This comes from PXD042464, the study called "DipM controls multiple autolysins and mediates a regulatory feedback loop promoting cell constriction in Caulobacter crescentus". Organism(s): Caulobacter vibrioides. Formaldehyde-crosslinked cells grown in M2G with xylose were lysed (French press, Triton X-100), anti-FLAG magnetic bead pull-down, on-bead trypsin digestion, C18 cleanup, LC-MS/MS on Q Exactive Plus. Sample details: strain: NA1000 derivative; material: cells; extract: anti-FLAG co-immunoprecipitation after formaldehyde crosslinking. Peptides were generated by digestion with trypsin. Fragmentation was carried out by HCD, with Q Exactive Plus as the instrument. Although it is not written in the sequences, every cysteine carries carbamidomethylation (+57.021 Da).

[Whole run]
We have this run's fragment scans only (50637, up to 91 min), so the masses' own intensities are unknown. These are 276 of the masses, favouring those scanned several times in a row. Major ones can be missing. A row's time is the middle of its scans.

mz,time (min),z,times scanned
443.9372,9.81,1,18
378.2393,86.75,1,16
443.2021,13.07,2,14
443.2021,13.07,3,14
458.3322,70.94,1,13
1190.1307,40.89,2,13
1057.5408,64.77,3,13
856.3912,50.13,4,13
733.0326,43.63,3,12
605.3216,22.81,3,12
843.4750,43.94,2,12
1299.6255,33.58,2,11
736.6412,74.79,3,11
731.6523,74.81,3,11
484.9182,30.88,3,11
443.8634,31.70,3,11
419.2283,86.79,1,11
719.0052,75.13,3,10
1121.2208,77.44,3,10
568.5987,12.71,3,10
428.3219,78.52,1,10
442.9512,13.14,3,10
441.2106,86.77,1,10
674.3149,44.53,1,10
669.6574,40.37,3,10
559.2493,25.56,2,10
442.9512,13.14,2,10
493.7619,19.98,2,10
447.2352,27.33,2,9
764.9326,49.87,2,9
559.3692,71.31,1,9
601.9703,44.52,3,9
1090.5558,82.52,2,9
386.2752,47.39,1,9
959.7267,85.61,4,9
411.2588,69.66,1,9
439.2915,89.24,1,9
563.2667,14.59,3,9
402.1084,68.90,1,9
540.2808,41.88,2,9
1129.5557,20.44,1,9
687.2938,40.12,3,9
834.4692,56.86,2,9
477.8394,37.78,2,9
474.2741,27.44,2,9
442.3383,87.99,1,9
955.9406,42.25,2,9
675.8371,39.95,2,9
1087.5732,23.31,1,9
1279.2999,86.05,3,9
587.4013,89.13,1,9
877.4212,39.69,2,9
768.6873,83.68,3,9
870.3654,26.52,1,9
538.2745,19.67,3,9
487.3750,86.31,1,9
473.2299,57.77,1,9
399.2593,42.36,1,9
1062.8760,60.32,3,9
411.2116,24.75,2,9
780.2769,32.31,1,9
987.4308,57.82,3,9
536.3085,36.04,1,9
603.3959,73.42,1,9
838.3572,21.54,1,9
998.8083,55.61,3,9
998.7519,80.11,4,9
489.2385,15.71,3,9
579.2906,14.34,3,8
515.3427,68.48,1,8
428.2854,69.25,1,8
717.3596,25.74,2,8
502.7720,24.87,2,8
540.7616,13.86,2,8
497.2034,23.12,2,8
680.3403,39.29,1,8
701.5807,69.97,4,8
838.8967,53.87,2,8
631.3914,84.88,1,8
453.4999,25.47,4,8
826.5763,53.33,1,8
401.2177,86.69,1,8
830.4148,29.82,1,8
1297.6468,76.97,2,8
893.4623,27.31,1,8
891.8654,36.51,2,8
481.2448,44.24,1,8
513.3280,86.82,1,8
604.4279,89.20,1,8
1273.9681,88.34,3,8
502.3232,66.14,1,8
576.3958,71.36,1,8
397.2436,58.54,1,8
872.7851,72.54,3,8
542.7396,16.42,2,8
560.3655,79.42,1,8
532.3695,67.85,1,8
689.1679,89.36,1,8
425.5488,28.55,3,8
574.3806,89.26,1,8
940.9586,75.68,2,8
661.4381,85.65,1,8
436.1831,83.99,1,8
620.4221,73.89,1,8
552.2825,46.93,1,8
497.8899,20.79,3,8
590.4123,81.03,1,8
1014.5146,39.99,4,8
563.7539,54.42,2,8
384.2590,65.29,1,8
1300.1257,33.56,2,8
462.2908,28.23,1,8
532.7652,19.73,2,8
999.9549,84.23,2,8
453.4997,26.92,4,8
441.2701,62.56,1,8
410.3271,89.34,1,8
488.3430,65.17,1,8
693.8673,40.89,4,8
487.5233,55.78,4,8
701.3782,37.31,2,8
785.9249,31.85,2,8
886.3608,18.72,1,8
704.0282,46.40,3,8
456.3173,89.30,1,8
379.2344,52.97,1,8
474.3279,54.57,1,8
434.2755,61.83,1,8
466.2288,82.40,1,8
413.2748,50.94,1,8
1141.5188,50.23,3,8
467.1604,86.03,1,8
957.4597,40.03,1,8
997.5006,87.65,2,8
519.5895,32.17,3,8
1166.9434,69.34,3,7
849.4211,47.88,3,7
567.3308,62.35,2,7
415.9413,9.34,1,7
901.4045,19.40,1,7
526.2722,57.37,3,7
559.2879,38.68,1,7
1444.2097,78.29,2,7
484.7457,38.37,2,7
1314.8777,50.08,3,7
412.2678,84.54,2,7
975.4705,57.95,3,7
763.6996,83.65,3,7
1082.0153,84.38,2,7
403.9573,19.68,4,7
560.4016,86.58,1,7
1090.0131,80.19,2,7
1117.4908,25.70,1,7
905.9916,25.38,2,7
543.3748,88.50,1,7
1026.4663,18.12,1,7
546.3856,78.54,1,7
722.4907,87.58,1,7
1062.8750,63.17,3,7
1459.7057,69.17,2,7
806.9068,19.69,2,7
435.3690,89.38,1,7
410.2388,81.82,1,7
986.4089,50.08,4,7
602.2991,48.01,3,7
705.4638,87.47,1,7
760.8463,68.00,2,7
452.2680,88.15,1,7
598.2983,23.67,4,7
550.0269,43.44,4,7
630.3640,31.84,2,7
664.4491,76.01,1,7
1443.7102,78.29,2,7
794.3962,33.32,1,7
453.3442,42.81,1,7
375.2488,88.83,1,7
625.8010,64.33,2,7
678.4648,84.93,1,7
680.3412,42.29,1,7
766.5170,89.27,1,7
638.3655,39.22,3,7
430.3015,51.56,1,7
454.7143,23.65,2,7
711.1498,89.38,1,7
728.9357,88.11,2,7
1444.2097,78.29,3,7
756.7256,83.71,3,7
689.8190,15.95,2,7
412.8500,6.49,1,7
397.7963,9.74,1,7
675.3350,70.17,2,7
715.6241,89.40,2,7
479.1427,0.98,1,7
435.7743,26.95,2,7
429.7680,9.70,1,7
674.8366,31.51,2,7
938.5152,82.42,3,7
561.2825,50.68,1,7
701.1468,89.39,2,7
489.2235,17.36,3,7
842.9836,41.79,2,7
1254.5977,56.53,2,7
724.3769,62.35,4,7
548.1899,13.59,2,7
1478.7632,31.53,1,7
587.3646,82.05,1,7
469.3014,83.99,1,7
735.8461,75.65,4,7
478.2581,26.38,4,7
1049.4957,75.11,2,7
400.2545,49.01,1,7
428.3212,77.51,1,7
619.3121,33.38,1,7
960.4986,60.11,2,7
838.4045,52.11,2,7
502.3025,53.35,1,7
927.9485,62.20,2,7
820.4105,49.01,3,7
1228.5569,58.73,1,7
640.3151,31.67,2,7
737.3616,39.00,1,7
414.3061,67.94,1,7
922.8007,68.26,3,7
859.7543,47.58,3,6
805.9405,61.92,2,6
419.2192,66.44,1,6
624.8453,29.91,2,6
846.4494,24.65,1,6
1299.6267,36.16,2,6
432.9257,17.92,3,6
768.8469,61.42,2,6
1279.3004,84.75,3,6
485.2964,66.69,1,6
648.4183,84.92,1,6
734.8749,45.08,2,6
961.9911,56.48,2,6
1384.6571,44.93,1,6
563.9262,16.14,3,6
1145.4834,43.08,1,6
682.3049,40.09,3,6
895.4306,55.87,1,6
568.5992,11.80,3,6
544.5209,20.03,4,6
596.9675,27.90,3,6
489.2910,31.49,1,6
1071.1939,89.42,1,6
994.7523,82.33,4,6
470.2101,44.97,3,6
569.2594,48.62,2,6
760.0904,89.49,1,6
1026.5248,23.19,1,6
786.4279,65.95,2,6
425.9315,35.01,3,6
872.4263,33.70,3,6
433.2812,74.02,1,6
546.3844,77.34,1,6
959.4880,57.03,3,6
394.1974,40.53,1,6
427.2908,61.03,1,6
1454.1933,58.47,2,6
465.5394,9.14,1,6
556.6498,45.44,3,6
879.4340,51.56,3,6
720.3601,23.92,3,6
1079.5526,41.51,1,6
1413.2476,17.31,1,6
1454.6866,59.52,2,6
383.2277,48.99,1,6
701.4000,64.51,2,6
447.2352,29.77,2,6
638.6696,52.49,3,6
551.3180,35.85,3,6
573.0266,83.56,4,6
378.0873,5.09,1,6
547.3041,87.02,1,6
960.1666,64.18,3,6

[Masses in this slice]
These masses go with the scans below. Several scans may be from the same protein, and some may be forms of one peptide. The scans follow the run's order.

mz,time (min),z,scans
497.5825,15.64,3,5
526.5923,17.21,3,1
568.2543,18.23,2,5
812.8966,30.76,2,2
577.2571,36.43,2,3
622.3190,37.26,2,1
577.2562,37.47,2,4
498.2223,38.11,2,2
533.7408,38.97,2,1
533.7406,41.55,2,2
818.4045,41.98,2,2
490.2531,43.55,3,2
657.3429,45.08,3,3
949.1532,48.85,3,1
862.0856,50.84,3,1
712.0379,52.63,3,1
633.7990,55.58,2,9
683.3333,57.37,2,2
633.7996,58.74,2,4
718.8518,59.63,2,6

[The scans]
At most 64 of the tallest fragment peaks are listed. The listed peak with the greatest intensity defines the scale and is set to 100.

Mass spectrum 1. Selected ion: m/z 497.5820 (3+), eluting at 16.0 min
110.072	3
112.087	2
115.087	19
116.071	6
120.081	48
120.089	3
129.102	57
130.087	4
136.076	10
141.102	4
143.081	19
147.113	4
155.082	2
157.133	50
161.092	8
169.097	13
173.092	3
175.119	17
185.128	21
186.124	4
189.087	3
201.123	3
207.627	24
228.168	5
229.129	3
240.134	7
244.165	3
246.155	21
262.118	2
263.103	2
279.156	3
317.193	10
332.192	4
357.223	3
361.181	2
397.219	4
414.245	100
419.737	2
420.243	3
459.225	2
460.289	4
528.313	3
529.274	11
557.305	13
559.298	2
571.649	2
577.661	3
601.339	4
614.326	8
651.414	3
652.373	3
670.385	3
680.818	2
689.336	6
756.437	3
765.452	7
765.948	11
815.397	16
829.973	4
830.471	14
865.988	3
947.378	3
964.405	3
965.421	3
Fragment ions:
- 112.09: immonium R-NH3
- 115.09: internal AA-CO
- 120.08: immonium F
- 141.10: internal PA-CO
- 143.08: internal AA
- 169.10: internal PA
- 175.12: y1
- 201.12: b2
- 207.63: y4 2+
- 229.13: y2-NH3
- 240.13: internal PAA
- 246.16: y2
- 262.12: internal NF
- 263.10: internal FD
- 317.19: y3
- 357.22: b3
- 397.22: y4-NH3
- 414.25: y4
- 529.27: y5
- 614.33: b5
- 680.82: y12-NH3 2+
- 815.40: b7
ID: ISRQESNFDPAAR
Confidence: 99%
Next best: none in contention
Source protein: Soluble lytic murein transglycosylase SdpA (sdpA, A0A0H3C7P1)

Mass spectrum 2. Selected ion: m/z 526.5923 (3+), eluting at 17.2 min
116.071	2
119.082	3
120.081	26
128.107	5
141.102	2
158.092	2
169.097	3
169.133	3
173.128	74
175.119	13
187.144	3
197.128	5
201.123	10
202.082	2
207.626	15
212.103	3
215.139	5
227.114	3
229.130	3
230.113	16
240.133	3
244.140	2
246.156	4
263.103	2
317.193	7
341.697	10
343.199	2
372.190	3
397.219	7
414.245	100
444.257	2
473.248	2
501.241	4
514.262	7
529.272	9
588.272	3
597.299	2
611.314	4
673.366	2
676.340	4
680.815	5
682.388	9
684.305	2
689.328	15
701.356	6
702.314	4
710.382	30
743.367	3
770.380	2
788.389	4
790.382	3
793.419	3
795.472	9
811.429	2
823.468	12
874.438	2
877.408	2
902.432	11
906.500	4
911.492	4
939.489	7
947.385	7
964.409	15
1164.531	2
Relative to scan 1, this peptide measures about 87.03 Da heavier. The peaks in common include scan 1's y1, y2, y3, y4, y4 2+ and y5. Shifted by that mass: scan 1's b3 to 444.26 (b4 here), b5 to 701.36 (b6 here), b7 to 902.43 (b8 here).
Fragment ions:
- 120.08: immonium F
- 141.10: internal PA-CO
- 158.09: y1-NH3
- 169.10: internal PA
- 173.13: a2
- 175.12: y1
- 201.12: b2
- 202.08: internal SN
- 207.63: y4 2+
- 229.13: y2-NH3
- 240.13: internal PAA
- 244.14: internal SR
- 246.16: y2
- 263.10: internal FD
- 317.19: y3
- 397.22: y4-NH3
- 414.25: y4
- 444.26: b4
- 501.24: internal SRQE
- 529.27: y5
- 673.37: a6
- 676.34: y6
- 680.82: y12-NH3 2+
- 689.33: y12 2+
- 701.36: b6
- 770.38: b7-H2O
- 788.39: b7
- 790.38: y7
- 874.44: a8
- 877.41: y8
- 902.43: b8
- 1164.53: b10
ID: SISRQESNFDPAAR
Confidence: 99%
Next best: none in contention
Source protein: Soluble lytic murein transglycosylase SdpA (sdpA, A0A0H3C7P1)

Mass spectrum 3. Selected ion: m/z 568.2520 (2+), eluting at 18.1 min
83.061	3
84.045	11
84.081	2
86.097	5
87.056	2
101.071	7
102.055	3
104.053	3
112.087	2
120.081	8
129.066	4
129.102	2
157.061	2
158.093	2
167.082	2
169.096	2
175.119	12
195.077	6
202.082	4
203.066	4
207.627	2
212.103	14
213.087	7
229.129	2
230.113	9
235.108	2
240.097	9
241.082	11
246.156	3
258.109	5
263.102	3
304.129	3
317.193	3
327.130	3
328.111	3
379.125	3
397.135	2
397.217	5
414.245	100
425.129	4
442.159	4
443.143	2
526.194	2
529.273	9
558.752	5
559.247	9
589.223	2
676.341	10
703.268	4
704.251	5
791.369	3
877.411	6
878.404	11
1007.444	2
Relative to scan 1, the neutral mass is about 355.23 Da lighter. The peaks in common include that scan's y1, y2, y3, y4 and y5.
Fragment ions:
- 84.05: immonium E-H2O
- 101.07: a1
- 102.06: immonium E
- 112.09: immonium R-NH3
- 120.08: immonium F
- 158.09: y1-NH3
- 169.10: internal PA
- 175.12: y1
- 203.07: internal SN(+0.98)
- 213.09: internal DP
- 229.13: y2-NH3
- 230.11: a2
- 235.11: internal N(+0.98)F-CO
- 240.10: b2-H2O
- 241.08: b2-NH3
- 246.16: y2
- 258.11: b2
- 263.10: internal N(+0.98)F
- 317.19: y3
- 327.13: b3-H2O
- 328.11: b3-NH3
- 397.22: y4-NH3
- 414.25: y4
- 442.16: b4-H2O
- 443.14: b4-NH3
- 529.27: y5
- 559.25: precursor-H2O 2+
- 589.22: b5-H2O
- 676.34: y6
- 704.25: b6-H2O
- 791.37: y7
- 878.40: y8
- 1007.44: y9
ID: QESN(+0.98)FDPAAR
Confidence: 99%
Next best: none in contention
Source protein: Soluble lytic murein transglycosylase SdpA (sdpA, A0A0H3C7P1)

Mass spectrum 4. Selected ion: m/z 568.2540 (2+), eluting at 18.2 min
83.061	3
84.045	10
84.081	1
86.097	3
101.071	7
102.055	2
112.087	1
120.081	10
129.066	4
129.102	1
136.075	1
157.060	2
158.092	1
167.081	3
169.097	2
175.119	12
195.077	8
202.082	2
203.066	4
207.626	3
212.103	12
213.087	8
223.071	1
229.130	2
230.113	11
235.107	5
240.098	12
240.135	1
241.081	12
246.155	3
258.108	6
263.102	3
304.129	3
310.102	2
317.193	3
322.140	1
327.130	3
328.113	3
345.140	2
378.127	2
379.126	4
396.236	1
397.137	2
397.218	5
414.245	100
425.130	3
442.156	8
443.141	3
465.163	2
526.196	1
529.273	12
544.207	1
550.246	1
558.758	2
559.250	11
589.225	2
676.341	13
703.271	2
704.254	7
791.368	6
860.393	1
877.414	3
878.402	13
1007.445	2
The same precursor as scan 3 and at about the same time. Shared peaks include scan 3's y2, y3, y4, y5, y6, y7, y8 and y9.
Fragment ions:
- 84.05: immonium E-H2O
- 101.07: a1
- 102.06: immonium E
- 112.09: immonium R-NH3
- 120.08: immonium F
- 158.09: y1-NH3
- 169.10: internal PA
- 175.12: y1
- 203.07: internal SN(+0.98)
- 213.09: internal DP
- 229.13: y2-NH3
- 230.11: a2
- 235.11: internal N(+0.98)F-CO
- 240.10: b2-H2O
- 240.14: internal PAA
- 241.08: b2-NH3
- 246.16: y2
- 258.11: b2
- 263.10: internal N(+0.98)F
- 317.19: y3
- 327.13: b3-H2O
- 328.11: b3-NH3
- 345.14: b3
- 378.13: internal N(+0.98)FD
- 396.24: y4-H2O
- 397.22: y4-NH3
- 414.25: y4
- 442.16: b4-H2O
- 443.14: b4-NH3
- 465.16: internal SN(+0.98)FD
- 529.27: y5
- 559.25: precursor-H2O 2+
- 589.23: b5-H2O
- 676.34: y6
- 704.25: b6-H2O
- 791.37: y7
- 860.39: y8-H2O
- 878.40: y8
- 1007.45: y9
ID: QESN(+0.98)FDPAAR
Confidence: 99%
Next best: none in contention
Source protein: Soluble lytic murein transglycosylase SdpA (sdpA, A0A0H3C7P1)

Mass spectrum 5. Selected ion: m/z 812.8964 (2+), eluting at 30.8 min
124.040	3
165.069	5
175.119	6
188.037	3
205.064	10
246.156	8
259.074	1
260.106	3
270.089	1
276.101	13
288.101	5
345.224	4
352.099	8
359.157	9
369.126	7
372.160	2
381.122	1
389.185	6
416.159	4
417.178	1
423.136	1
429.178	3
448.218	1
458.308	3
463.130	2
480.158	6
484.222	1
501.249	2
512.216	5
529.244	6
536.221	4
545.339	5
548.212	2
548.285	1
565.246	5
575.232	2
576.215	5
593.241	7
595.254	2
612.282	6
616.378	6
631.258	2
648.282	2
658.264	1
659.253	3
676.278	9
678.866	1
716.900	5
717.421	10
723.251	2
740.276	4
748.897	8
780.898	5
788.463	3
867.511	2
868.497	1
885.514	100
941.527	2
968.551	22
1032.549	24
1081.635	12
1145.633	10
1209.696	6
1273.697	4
Fragment ions:
- 175.12: y1
- 246.16: y2
- 345.22: y3
- 352.10: b3
- 389.19: internal QLM(+15.99)
- 417.18: internal M(+15.99)PAT
- 423.14: internal MM(+31.99)Q
- 458.31: y4
- 463.13: b4-NH3
- 480.16: b4
- 536.22: internal MM(+31.99)QL
- 545.34: y5
- 565.25: a5
- 575.23: b5-H2O
- 576.22: b5-NH3
- 593.24: b5
- 616.38: y6
- 676.28: b6-CH4SO
- 717.42: y7
- 723.25: b6-NH3
- 740.28: b6
- 780.90: precursor-CH4SO 2+
- 788.46: y8
- 867.51: y9-H2O
- 885.51: y9
- 968.55: y10-CH4SO
- 1032.55: y10
- 1081.64: y11-CH4SO
- 1145.63: y11
- 1209.70: y12-CH4SO
- 1273.70: y12
ID: GMM(+31.99)QLM(+15.99)PATASLVAR
Confidence: 60%
Next best: GM(+31.99)MQLM(+15.99)PATASLVAR 30%
Source protein: Soluble lytic murein transglycosylase SdpA (sdpA, A0A0H3C7P1)

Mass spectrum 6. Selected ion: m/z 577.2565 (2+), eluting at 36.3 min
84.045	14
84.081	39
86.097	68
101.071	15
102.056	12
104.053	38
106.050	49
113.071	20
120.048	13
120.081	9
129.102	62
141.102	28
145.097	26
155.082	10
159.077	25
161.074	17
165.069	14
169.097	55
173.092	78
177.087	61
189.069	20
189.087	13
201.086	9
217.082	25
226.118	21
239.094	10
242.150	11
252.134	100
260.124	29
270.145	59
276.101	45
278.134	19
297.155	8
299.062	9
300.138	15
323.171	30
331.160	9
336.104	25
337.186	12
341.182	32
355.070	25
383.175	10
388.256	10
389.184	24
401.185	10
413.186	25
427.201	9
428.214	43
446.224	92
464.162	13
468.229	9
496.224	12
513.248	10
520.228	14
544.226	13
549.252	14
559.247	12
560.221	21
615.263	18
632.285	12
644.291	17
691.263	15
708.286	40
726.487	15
Fragment ions:
- 84.05: immonium Q-NH3
- 86.10: immonium L/I
- 101.07: immonium Q
- 104.05: immonium M
- 106.05: y1
- 159.08: y2-H2O
- 161.07: a2
- 177.09: y2
- 189.07: b2
- 252.13: internal PAT-H2O
- 260.12: y3-H2O
- 270.15: internal PAT
- 278.13: y3
- 300.14: internal MPA
- 331.16: y4-H2O
- 336.10: b3
- 341.18: internal PATA
- 389.18: internal M(+15.99)QL
- 401.19: internal MPAT
- 428.21: y5-H2O
- 446.22: y5
- 464.16: b4
- 513.25: b5-CH4SO
- 520.23: internal MM(+15.99)QL
- 560.22: b5-NH3
- 644.29: b6-CH4SO
- 691.26: b6-NH3
- 708.29: b6
ID: GMM(+15.99)QLMPATAS
Confidence: 90%
Next best: GM(+15.99)MQLMPATAS 5%
Source protein: Soluble lytic murein transglycosylase SdpA (sdpA, A0A0H3C7P1)

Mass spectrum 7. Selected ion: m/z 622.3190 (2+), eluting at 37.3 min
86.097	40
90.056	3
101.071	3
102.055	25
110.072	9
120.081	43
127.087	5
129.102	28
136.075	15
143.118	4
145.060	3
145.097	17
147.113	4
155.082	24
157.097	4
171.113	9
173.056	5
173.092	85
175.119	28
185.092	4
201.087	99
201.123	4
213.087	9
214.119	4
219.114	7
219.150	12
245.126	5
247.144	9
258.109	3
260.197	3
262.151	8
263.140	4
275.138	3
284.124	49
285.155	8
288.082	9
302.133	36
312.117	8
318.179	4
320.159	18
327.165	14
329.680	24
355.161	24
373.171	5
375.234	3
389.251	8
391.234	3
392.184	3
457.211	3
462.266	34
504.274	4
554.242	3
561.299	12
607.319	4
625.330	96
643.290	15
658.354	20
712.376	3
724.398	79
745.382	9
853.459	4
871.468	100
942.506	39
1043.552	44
Fragment ions:
- 86.10: immonium L/I
- 102.06: immonium E
- 120.08: immonium F
- 136.08: immonium Y
- 173.09: a2
- 175.12: y1
- 201.09: b2
- 201.12: internal SI
- 219.11: internal AF
- 219.15: internal FV-CO
- 245.13: y2-NH3
- 247.14: internal FV
- 262.15: y2
- 263.14: internal VY
- 284.12: b3-H2O
- 302.13: b3
- 318.18: internal AFV
- 320.16: internal TAF
- 355.16: b4-H2O
- 373.17: b4
- 375.23: y3
- 462.27: y4
- 607.32: y5-H2O
- 625.33: y5
- 724.40: y6
- 853.46: y7-H2O
- 871.47: y7
- 942.51: y8
- 1043.55: y9
ID: AETAFVYSISR
Confidence: 99%
Next best: none in contention
Source protein: Soluble lytic murein transglycosylase SdpA (sdpA, A0A0H3C7P1)

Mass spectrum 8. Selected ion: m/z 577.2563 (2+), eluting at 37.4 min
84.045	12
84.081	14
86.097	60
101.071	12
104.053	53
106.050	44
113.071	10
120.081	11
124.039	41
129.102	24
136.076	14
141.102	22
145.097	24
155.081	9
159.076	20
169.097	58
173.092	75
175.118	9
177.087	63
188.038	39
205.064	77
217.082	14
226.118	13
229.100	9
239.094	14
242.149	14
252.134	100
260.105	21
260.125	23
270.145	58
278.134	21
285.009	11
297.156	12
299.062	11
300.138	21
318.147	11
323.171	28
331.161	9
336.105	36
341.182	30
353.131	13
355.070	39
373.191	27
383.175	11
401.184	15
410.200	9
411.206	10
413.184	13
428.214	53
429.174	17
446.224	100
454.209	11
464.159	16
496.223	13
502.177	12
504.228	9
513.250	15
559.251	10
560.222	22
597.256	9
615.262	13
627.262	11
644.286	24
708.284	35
The same precursor as scan 6. A modification may sit on another residue here, which would move the fragments between the two sites. The peaks in common include that scan's b3, b4, b6, y1, y2, y3 and y5.
Fragment ions:
- 84.05: immonium Q-NH3
- 86.10: immonium L/I
- 101.07: immonium Q
- 104.05: immonium M
- 106.05: y1
- 159.08: y2-H2O
- 177.09: y2
- 205.06: b2
- 252.13: internal PAT-H2O
- 260.13: y3-H2O
- 270.15: internal PAT
- 278.13: y3
- 300.14: internal MPA
- 331.16: y4-H2O
- 336.11: b3
- 341.18: internal PATA
- 373.19: internal MQL
- 401.18: internal MPAT
- 428.21: y5-H2O
- 446.22: y5
- 464.16: b4
- 504.23: internal MQLM
- 513.25: b5-CH4SO
- 559.25: y6-H2O
- 560.22: b5-NH3
- 644.29: b6-CH4SO
- 708.28: b6
ID: GM(+15.99)MQLMPATAS
Confidence: 95%
Next best: none in contention
Source protein: Soluble lytic murein transglycosylase SdpA (sdpA, A0A0H3C7P1)

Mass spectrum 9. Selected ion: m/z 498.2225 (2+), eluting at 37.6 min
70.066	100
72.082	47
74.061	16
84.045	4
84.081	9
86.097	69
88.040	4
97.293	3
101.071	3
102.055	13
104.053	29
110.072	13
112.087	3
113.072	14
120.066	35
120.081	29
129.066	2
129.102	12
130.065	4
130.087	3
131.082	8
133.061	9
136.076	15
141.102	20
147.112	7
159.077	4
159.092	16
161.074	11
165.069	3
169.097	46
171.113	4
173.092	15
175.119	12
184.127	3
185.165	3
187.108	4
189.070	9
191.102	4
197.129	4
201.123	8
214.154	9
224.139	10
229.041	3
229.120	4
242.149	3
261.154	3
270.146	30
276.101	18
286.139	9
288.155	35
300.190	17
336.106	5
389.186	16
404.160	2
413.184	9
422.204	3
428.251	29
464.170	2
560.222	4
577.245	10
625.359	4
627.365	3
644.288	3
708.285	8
Against scan 8, the neutral mass is about 158.07 Da lighter. The peaks in common include that scan's b3, b4 and b6. Shifted by that mass: scan 8's y3 to 120.07 (y1 here), y5 to 288.16 (y3 here).
Fragment ions:
- 70.07: immonium P
- 74.06: immonium T
- 84.05: immonium Q-NH3
- 86.10: immonium L/I
- 101.07: immonium Q
- 102.06: y1-H2O
- 104.05: immonium M
- 120.07: y1
- 141.10: internal PA-CO
- 161.07: a2
- 169.10: internal PA
- 173.09: y2-H2O
- 189.07: b2
- 191.10: y2
- 214.15: internal QL-CO
- 242.15: internal QL
- 270.15: y3-H2O
- 276.10: internal M(+15.99)Q
- 288.16: y3
- 336.11: b3
- 389.19: internal M(+15.99)QL
- 464.17: b4
- 560.22: b5-NH3
- 577.25: b5
- 644.29: b6-CH4SO
- 708.29: b6
ID: GMM(+15.99)QLMPAT
Confidence: 95%
Next best: none in contention
Source protein: Soluble lytic murein transglycosylase SdpA (sdpA, A0A0H3C7P1)

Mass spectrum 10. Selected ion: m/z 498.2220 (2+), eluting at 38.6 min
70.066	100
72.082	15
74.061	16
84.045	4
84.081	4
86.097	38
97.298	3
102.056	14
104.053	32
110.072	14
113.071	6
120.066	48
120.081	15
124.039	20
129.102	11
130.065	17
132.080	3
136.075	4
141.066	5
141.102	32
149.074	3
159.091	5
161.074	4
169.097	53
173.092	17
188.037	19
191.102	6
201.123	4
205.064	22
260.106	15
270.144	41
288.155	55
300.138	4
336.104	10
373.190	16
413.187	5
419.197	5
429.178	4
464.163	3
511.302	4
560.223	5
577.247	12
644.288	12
The same precursor as scan 9. A modification may sit on another residue here, which would move the fragments between the two sites. Shared peaks include that scan's b3, b4, b5, y1, y2 and y3.
Fragment ions:
- 70.07: immonium P
- 74.06: immonium T
- 84.05: immonium Q-NH3
- 86.10: immonium L/I
- 102.06: y1-H2O
- 104.05: immonium M
- 120.07: y1
- 141.07: b2-CH4SO
- 141.10: internal PA-CO
- 169.10: internal PA
- 173.09: y2-H2O
- 191.10: y2
- 205.06: b2
- 260.11: internal MQ
- 270.14: y3-H2O
- 288.16: y3
- 300.14: internal MPA
- 336.10: b3
- 373.19: internal MQL
- 419.20: y4
- 464.16: b4
- 560.22: b5-NH3
- 577.25: b5
- 644.29: b6-CH4SO
ID: GM(+15.99)MQLMPAT
Confidence: 95%
Next best: none in contention
Source protein: Soluble lytic murein transglycosylase SdpA (sdpA, A0A0H3C7P1)

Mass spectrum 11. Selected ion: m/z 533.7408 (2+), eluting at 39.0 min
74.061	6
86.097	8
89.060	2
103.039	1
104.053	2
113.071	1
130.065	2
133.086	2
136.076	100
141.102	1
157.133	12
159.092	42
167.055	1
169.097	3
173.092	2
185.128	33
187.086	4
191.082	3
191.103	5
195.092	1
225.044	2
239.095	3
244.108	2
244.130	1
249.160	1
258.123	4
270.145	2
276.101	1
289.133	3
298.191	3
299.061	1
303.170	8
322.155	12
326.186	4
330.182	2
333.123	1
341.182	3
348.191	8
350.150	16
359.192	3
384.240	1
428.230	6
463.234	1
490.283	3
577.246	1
Fragment ions:
- 74.06: immonium T
- 86.10: immonium L/I
- 104.05: immonium M
- 173.09: y2-H2O
- 191.10: y2
- 244.13: y3-H2O
- 341.18: y4-H2O
- 359.19: y4
- 577.25: b5
ID: GMM(+15.99)QLMPATA
Confidence: 40%
Next best: GM(+15.99)MQLMPATA 30%
Source protein: Soluble lytic murein transglycosylase SdpA (sdpA, A0A0H3C7P1), if the peptide is right

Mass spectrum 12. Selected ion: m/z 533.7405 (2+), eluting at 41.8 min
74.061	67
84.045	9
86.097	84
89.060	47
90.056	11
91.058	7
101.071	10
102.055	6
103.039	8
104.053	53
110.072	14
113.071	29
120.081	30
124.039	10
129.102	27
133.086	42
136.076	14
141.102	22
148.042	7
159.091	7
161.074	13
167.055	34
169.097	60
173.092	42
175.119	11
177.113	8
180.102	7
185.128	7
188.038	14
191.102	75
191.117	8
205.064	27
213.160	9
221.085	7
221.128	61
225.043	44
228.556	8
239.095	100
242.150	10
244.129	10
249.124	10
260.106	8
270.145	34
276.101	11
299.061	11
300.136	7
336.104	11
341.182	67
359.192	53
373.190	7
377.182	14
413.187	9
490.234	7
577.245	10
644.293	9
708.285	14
Against scan 9, this peptide measures about 71.04 Da heavier. Shared peaks include that scan's b3, b5 and b6. Moved by the same mass: scan 9's y1 to 191.10 (y2 here), y3 to 359.19 (y4 here).
Fragment ions:
- 74.06: immonium T
- 84.05: immonium Q-NH3
- 86.10: immonium L/I
- 90.06: y1
- 101.07: immonium Q
- 104.05: immonium M
- 173.09: y2-H2O
- 191.10: y2
- 205.06: b2
- 244.13: y3-H2O
- 270.15: internal PAT
- 300.14: internal MPA
- 336.10: b3
- 341.18: y4-H2O
- 359.19: y4
- 373.19: internal MQL
- 490.23: y5
- 577.25: b5
- 644.29: b6-CH4SO
- 708.29: b6
ID: GM(+15.99)MQLMPATA
Confidence: 98%
Next best: none in contention
Source protein: Soluble lytic murein transglycosylase SdpA (sdpA, A0A0H3C7P1)

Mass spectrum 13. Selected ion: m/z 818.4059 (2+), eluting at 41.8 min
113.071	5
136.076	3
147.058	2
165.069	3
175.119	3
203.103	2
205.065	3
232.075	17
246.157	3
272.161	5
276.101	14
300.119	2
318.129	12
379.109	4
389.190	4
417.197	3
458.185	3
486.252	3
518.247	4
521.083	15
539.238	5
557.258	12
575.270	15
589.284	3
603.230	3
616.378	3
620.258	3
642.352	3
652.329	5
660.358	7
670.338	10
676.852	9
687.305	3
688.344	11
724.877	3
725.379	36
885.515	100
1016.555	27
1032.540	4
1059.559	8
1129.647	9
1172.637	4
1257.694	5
Fragment ions:
- 175.12: y1
- 232.08: b2
- 246.16: y2
- 272.16: internal ASL
- 276.10: internal M(+15.99)Q
- 379.11: b3
- 603.23: b5-NH3
- 616.38: y6
- 620.26: b5
- 885.52: y9
- 1016.56: y10
- 1129.65: y11
- 1257.69: y12
ID: (+43.01)-GMM(+15.99)QLMPATASLVAR
Confidence: 80%
Next best: none in contention
Source protein: Soluble lytic murein transglycosylase SdpA (sdpA, A0A0H3C7P1), if the peptide is right

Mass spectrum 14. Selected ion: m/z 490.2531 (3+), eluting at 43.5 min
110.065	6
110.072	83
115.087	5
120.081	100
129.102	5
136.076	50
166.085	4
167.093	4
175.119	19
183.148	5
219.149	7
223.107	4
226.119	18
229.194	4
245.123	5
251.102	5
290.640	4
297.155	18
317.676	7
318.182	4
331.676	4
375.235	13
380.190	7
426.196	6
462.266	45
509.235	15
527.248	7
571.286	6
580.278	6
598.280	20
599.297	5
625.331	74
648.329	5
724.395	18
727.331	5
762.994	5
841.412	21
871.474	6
Relative to scan 7, the neutral mass is about 225.11 Da heavier. The peaks in common include that scan's y1, y3, y4, y5, y6 and y7. Shifted by that mass: scan 7's b2 to 426.20 (b5 here), b3 to 527.25 (b6 here), b4 to 598.28 (b7 here).
Fragment ions:
- 120.08: immonium F
- 136.08: immonium Y
- 175.12: y1
- 223.11: internal YS-CO
- 226.12: b3
- 245.12: y2-NH3
- 251.10: internal YS
- 297.16: b4
- 318.18: internal AFV
- 375.24: y3
- 426.20: b5
- 462.27: y4
- 509.24: b6-H2O
- 527.25: b6
- 580.28: b7-H2O
- 598.28: b7
- 625.33: y5
- 724.40: y6
- 727.33: b8-H2O
- 871.47: y7
ID: PGAAETAFVYSISR
Confidence: 99%
Next best: none in contention
Source protein: Soluble lytic murein transglycosylase SdpA (sdpA, A0A0H3C7P1)

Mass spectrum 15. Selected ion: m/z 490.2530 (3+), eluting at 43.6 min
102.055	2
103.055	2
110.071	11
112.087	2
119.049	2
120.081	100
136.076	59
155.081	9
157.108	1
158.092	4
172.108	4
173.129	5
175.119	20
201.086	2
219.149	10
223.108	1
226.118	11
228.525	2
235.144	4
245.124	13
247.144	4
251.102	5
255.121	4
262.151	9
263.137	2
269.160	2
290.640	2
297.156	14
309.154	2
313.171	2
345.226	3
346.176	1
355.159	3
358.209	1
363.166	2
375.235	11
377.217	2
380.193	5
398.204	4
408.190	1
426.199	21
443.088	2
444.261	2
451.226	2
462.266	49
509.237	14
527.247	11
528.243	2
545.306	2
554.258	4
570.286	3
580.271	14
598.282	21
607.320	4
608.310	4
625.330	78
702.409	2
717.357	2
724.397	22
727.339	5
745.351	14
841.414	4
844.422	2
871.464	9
The same precursor as scan 14 and at about the same time. The peaks in common include scan 14's b6, b7, y1, y3, y4, y5, y6 and y7.
Fragment ions:
- 102.06: immonium E
- 112.09: immonium R-NH3
- 120.08: immonium F
- 136.08: immonium Y
- 155.08: b2
- 157.11: y1-H2O
- 158.09: y1-NH3
- 175.12: y1
- 201.09: internal AE
- 219.15: internal FV-CO
- 223.11: internal YS-CO
- 226.12: b3
- 235.14: internal VY-CO
- 245.12: y2-NH3
- 247.14: internal FV
- 251.10: internal YS
- 262.15: y2
- 263.14: internal VY
- 269.16: a4
- 297.16: b4
- 313.17: y5 2+
- 358.21: y3-NH3
- 375.24: y3
- 398.20: a5
- 408.19: b5-H2O
- 426.20: b5
- 444.26: y4-H2O
- 462.27: y4
- 509.24: b6-H2O
- 527.25: b6
- 570.29: a7
- 580.27: b7-H2O
- 598.28: b7
- 607.32: y5-H2O
- 608.31: y5-NH3
- 625.33: y5
- 717.36: a8
- 724.40: y6
- 727.34: b8-H2O
- 745.35: b8
- 844.42: b9
- 871.46: y7
ID: PGAAETAFVYSISR
Confidence: 99%
Next best: none in contention
Source protein: Soluble lytic murein transglycosylase SdpA (sdpA, A0A0H3C7P1)

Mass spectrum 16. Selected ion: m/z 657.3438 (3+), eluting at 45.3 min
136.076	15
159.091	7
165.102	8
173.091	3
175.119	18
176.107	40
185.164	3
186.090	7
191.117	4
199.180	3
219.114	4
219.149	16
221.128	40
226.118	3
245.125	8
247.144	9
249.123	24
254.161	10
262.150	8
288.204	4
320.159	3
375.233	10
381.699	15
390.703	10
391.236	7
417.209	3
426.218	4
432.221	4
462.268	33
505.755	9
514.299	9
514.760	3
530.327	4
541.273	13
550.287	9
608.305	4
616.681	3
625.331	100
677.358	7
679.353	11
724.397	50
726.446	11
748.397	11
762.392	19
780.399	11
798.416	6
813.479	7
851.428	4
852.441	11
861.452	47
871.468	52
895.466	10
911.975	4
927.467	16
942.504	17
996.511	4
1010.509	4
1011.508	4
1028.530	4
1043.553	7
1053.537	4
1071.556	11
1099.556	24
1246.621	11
Against scan 14, this peptide measures about 501.27 Da heavier. Recurring here: that scan's y1, y3, y4, y5, y6 and y7. Shifted by that mass: scan 14's b5 to 927.47 (b9 here), b7 to 1099.56 (b11 here).
Fragment ions:
- 136.08: immonium Y
- 173.09: internal TA
- 175.12: y1
- 191.12: internal AF-CO
- 219.11: internal AF
- 219.15: internal FV-CO
- 221.13: a2
- 226.12: internal PGA
- 245.13: y2-NH3
- 247.14: internal FV
- 249.12: b2
- 254.16: internal PR
- 262.15: y2
- 320.16: internal TAF
- 375.23: y3
- 462.27: y4
- 505.76: b10-H2O 2+
- 514.76: b10 2+
- 541.27: b11-H2O 2+
- 608.31: y5-NH3
- 625.33: y5
- 724.40: y6
- 852.44: y16-H2O 2+
- 861.45: y16 2+
- 871.47: y7
- 911.98: y17 2+
- 927.47: b9
- 942.50: y8
- 1010.51: b10-H2O
- 1011.51: b10-H2O 13C
- 1043.55: y9
- 1071.56: a11
- 1099.56: b11
- 1246.62: b12
ID: FTPRPGAAETAFVYSISR
Confidence: 99%
Next best: none in contention
Source protein: Soluble lytic murein transglycosylase SdpA (sdpA, A0A0H3C7P1)

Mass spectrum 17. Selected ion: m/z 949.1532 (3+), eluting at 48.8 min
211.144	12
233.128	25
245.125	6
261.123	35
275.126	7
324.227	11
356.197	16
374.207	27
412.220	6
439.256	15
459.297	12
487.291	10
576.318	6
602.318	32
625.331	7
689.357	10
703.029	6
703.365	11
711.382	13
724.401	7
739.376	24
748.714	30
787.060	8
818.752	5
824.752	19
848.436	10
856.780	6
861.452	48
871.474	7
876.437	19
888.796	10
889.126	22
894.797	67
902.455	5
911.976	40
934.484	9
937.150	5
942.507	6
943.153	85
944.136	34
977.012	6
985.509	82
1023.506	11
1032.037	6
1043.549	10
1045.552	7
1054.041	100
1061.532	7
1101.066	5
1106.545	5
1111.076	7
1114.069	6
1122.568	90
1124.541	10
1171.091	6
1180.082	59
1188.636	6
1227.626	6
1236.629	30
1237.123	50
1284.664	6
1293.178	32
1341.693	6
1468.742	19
Against scan 16, the neutral mass is about 875.43 Da heavier. Recurring here: that scan's y5, y6, y7, y8, y9, y16 2+ and y17 2+.
Fragment ions:
- 211.14: internal PL
- 233.13: a2
- 245.13: y2-NH3
- 261.12: b2
- 275.13: internal HH
- 324.23: internal PLL
- 356.20: b3-H2O
- 374.21: b3
- 439.26: internal PLLD
- 459.30: a4
- 487.29: b4
- 576.32: internal PLLDH
- 602.32: b5
- 625.33: y5
- 689.36: b11 2+
- 711.38: a6
- 724.40: y6
- 739.38: b6
- 824.75: y22 3+
- 848.44: a7
- 861.45: y16 2+
- 871.47: y7
- 876.44: b7
- 894.80: y24 3+
- 911.98: y17 2+
- 942.51: y8
- 943.15: precursor-H2O 3+
- 985.51: y18 2+
- 1023.51: b8
- 1043.55: y9
- 1054.04: y19 2+
- 1061.53: b19 2+
- 1106.55: b9-H2O
- 1122.57: y20 2+
- 1180.08: y21 2+
- 1227.63: y22-H2O 2+
- 1236.63: y22 2+
- 1237.12: y22 2+ 13C
- 1284.66: y23-NH3 2+
- 1293.18: y23 2+
- 1341.69: y24 2+
- 1468.74: y14
ID: YPLLDHHFTPRPGAAETAFVYSISR
Confidence: 99%
Next best: none in contention
Source protein: Soluble lytic murein transglycosylase SdpA (sdpA, A0A0H3C7P1)

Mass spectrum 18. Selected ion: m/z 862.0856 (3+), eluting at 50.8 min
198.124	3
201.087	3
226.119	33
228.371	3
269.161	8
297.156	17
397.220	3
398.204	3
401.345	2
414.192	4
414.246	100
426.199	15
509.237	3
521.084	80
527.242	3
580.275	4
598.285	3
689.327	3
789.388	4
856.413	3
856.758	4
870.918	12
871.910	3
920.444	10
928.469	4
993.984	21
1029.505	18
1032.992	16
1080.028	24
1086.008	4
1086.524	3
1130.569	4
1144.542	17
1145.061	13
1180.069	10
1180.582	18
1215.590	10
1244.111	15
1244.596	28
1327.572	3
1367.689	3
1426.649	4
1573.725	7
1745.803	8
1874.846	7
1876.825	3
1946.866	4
Against scan 14, the neutral mass is about 1115.50 Da heavier. Recurring here: scan 14's b3, b4, b5, b6 and b7.
Fragment ions:
- 198.12: a3
- 201.09: internal AE
- 226.12: b3
- 269.16: a4
- 297.16: b4
- 397.22: y4-NH3
- 398.20: a5
- 414.25: y4
- 426.20: b5
- 509.24: b6-H2O
- 527.24: b6
- 580.28: b7-H2O
- 598.29: b7
- 689.33: y12 2+
- 789.39: y14 2+
- 856.41: precursor-NH3 3+
- 870.92: y15 2+
- 920.44: y16 2+
- 993.98: y17 2+
- 1029.51: y18 2+
- 1080.03: y19 2+
- 1086.01: b20 2+
- 1144.54: y20 2+
- 1180.07: y21 2+
- 1215.59: y22 2+
- 1244.11: y23 2+
ID: PGAAETAFVYSISRQESNFDPAAR
Confidence: 99%
Next best: none in contention
Source protein: Soluble lytic murein transglycosylase SdpA (sdpA, A0A0H3C7P1)

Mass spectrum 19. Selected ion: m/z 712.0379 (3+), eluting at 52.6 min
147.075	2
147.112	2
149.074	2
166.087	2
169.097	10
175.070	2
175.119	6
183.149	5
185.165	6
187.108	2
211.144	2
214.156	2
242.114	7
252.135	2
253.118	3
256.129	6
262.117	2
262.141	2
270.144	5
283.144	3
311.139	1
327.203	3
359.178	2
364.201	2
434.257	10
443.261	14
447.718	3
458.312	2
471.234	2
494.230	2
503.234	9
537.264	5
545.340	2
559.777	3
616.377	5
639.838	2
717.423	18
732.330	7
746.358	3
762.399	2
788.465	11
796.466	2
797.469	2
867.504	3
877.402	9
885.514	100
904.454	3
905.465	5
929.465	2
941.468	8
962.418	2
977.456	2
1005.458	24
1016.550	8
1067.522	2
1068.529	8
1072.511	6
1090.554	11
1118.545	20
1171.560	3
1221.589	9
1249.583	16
Fragment ions:
- 147.08: a2
- 169.10: internal PA
- 175.07: b2
- 175.12: y1
- 187.11: internal SV
- 252.14: internal PAT-H2O
- 256.13: b3-H2O
- 270.14: internal PAT
- 434.26: y9-H2O 2+
- 443.26: y9 2+
- 458.31: y4
- 494.23: b10-H2O 2+
- 503.23: b10 2+
- 545.34: y5
- 559.78: b11 2+
- 616.38: y6
- 717.42: y7
- 746.36: b8
- 788.47: y8
- 867.50: y9-H2O
- 877.40: b9
- 885.51: y9
- 1005.46: b10
- 1016.55: y10
- 1090.55: a11
- 1118.55: b11
- 1221.59: a12
- 1249.58: b12
ID: SSVGARGMMQLMPATASLVAR
Confidence: 99%
Next best: none in contention
Source protein: Soluble lytic murein transglycosylase SdpA (sdpA, A0A0H3C7P1)

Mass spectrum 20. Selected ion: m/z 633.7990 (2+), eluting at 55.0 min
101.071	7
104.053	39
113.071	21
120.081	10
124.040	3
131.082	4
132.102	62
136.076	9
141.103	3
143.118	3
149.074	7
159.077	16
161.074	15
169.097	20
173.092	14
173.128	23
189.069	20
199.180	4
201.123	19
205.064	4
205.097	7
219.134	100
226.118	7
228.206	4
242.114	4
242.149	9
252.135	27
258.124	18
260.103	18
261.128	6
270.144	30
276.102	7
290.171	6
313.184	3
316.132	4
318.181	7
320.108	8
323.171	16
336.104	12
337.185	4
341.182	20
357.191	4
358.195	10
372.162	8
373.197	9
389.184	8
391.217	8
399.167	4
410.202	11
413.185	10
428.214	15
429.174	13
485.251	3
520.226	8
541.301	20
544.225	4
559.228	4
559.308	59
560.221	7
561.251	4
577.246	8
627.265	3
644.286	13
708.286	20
Fragment ions:
- 101.07: immonium Q
- 104.05: immonium M
- 131.08: internal AS-CO
- 132.10: y1
- 141.10: internal PA-CO
- 159.08: internal AS
- 169.10: internal PA
- 173.09: internal AT
- 201.12: y2-H2O
- 205.06: b2
- 219.13: y2
- 242.15: internal QL
- 252.14: internal PAT-H2O
- 270.14: internal PAT
- 290.17: y3
- 336.10: b3
- 341.18: internal PATA
- 391.22: y4
- 428.21: internal PATAS
- 520.23: internal M(+15.99)MQL
- 541.30: y6-H2O
- 559.31: y6
- 560.22: b5-NH3
- 577.25: b5
- 644.29: b6-CH4SO
- 708.29: b6
ID: GM(+15.99)MQLMPATASL
Confidence: 50%
Next best: GMM(+15.99)QLMPATASL 45%
Source protein: Soluble lytic murein transglycosylase SdpA (sdpA, A0A0H3C7P1)

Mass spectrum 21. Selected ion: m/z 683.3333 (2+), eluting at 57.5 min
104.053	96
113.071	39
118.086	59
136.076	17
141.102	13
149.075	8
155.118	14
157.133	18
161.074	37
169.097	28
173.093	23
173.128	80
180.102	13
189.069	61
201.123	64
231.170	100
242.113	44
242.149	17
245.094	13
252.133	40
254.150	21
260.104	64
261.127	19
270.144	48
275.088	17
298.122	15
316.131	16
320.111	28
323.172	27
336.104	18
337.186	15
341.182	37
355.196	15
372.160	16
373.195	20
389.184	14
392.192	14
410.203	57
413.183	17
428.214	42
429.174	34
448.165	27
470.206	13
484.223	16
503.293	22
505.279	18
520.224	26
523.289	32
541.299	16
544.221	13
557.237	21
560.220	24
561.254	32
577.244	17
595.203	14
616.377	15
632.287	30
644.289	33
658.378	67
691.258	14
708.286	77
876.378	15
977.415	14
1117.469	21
Against scan 6, this peptide measures about 212.15 Da heavier. The peaks in common include that scan's b2 and b6. Moved by the same mass: scan 6's y5 to 658.38 (y7 here).
Fragment ions:
- 104.05: immonium M
- 118.09: y1
- 161.07: a2
- 189.07: b2
- 231.17: y2
- 252.13: internal PAT-H2O
- 270.14: internal PAT
- 316.13: internal M(+15.99)PA
- 320.11: b3
- 341.18: internal PATA
- 389.18: internal QLM(+15.99)
- 428.21: internal PATAS
- 448.17: b4
- 520.22: internal MQLM(+15.99)
- 541.30: internal PATASL
- 544.22: b5-NH3
- 561.25: b5
- 644.29: b6-CH4SO
- 658.38: y7
- 691.26: b6-NH3
- 708.29: b6
- 876.38: b8
- 977.42: b9
- 1117.47: b11-H2O
ID: GMMQLM(+15.99)PATASLV
Confidence: 90%
Next best: GMM(+15.99)QLMPATASLV 10%
Source protein: Soluble lytic murein transglycosylase SdpA (sdpA, A0A0H3C7P1)

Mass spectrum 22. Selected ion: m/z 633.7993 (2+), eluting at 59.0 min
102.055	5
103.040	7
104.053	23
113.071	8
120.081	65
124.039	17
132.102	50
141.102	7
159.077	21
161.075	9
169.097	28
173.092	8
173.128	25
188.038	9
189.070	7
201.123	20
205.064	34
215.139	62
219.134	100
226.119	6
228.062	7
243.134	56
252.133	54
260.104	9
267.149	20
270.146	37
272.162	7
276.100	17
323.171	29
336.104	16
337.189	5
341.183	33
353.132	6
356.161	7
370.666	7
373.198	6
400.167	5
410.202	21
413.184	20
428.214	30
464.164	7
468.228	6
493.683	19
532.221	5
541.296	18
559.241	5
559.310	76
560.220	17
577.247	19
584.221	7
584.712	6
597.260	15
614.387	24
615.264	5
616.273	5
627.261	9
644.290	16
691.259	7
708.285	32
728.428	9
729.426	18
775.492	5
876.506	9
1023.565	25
Against scan 21, this peptide measures about 99.07 Da lighter. Shared peaks include scan 21's b6. Shifted by that mass: scan 21's y2 to 132.10 (y1 here), y7 to 559.31 (y6 here).
Fragment ions:
- 104.05: immonium M
- 132.10: y1
- 201.12: y2-H2O
- 205.06: b2
- 219.13: y2
- 252.13: internal PAT-H2O
- 270.15: internal PAT
- 272.16: y3-H2O
- 336.10: b3
- 341.18: internal PATA
- 400.17: b4-CH4SO
- 428.21: internal PATAS
- 464.16: b4
- 541.30: y6-H2O
- 559.24: b5-H2O
- 559.31: y6
- 560.22: b5-NH3
- 577.25: b5
- 644.29: b6-CH4SO
- 691.26: b6-NH3
- 708.29: b6
ID: GM(+15.99)MQLMPATASL
Confidence: 80%
Next best: GMM(+15.99)QLMPATASL 15%
Source protein: Soluble lytic murein transglycosylase SdpA (sdpA, A0A0H3C7P1)

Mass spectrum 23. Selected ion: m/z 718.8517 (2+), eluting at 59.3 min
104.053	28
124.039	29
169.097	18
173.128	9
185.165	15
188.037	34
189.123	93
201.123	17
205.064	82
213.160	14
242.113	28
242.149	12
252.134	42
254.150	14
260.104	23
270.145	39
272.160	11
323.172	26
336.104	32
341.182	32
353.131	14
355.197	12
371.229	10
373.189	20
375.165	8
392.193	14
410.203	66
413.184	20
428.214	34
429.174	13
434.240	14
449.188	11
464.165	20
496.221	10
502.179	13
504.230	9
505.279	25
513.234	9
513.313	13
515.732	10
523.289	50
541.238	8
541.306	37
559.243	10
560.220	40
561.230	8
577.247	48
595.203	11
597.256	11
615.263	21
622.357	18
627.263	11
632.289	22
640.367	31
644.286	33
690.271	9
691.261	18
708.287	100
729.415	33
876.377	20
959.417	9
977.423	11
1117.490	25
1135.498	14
Compared with scan 21, the neutral mass is about 71.04 Da heavier. The peaks in common include scan 21's b6, b8 and b9. Shifted by that mass: scan 21's y1 to 189.12 (y2 here), y7 to 729.42 (y8 here).
Fragment ions:
- 104.05: immonium M
- 189.12: y2
- 205.06: b2
- 252.13: internal PAT-H2O
- 254.15: internal ASL-H2O
- 270.15: internal PAT
- 272.16: internal ASL
- 336.10: b3
- 341.18: internal PATA
- 371.23: y4-H2O
- 373.19: internal MQL
- 428.21: internal PATAS
- 464.17: b4
- 504.23: internal MQLM
- 560.22: b5-NH3
- 577.25: b5
- 644.29: b6-CH4SO
- 690.27: b6-H2O
- 691.26: b6-NH3
- 708.29: b6
- 729.42: y8
- 876.38: b8
- 959.42: b9-H2O
- 977.42: b9
- 1117.49: b11-H2O
- 1135.50: b11
ID: GM(+15.99)MQLMPATASLVA
Confidence: 95%
Next best: GMM(+15.99)QLMPATASLVA 5%
Source protein: Soluble lytic murein transglycosylase SdpA (sdpA, A0A0H3C7P1)

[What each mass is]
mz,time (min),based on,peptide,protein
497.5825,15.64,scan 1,ISRQESNFDPAAR,sdpA
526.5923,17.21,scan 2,SISRQESNFDPAAR,sdpA
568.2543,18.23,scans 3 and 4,QESN(+0.98)FDPAAR,sdpA
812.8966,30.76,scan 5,GMM(+31.99)QLM(+15.99)PATASLVAR (site uncertain),sdpA
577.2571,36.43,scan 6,GMM(+15.99)QLMPATAS (site uncertain),sdpA
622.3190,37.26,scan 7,AETAFVYSISR,sdpA
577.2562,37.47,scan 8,GM(+15.99)MQLMPATAS,sdpA
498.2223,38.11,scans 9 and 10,GM(+15.99)MQLMPAT,sdpA
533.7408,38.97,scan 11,GMM(+15.99)QLMPATA (only a guess),"sdpA, if the peptide is right"
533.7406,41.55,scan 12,GM(+15.99)MQLMPATA,sdpA
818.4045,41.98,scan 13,(+43.01)-GMM(+15.99)QLMPATASLVAR (uncertain),"sdpA, if the peptide is right"
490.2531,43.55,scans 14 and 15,PGAAETAFVYSISR,sdpA
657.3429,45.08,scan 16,FTPRPGAAETAFVYSISR,sdpA
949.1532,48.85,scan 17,YPLLDHHFTPRPGAAETAFVYSISR,sdpA
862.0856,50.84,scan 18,PGAAETAFVYSISRQESNFDPAAR,sdpA
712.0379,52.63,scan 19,SSVGARGMMQLMPATASLVAR,sdpA
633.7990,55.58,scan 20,GM(+15.99)MQLMPATASL (site uncertain),sdpA
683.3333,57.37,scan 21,GMMQLM(+15.99)PATASLV (site uncertain),sdpA
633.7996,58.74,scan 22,GM(+15.99)MQLMPATASL (site uncertain),sdpA
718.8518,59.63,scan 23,GM(+15.99)MQLMPATASLVA (site uncertain),sdpA

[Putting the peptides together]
- Scans 1, 2, 3, 4, 5, 6, 7, 8, 9, 10, 12, 14, 15, 16, 17, 18, 19, 20, 21, 22 and 23: 16 peptides of Soluble lytic murein transglycosylase SdpA (sdpA, A0A0H3C7P1). These scans cover residues 513-568 of its 699 residues. Scans 11 and 13 may belong here too.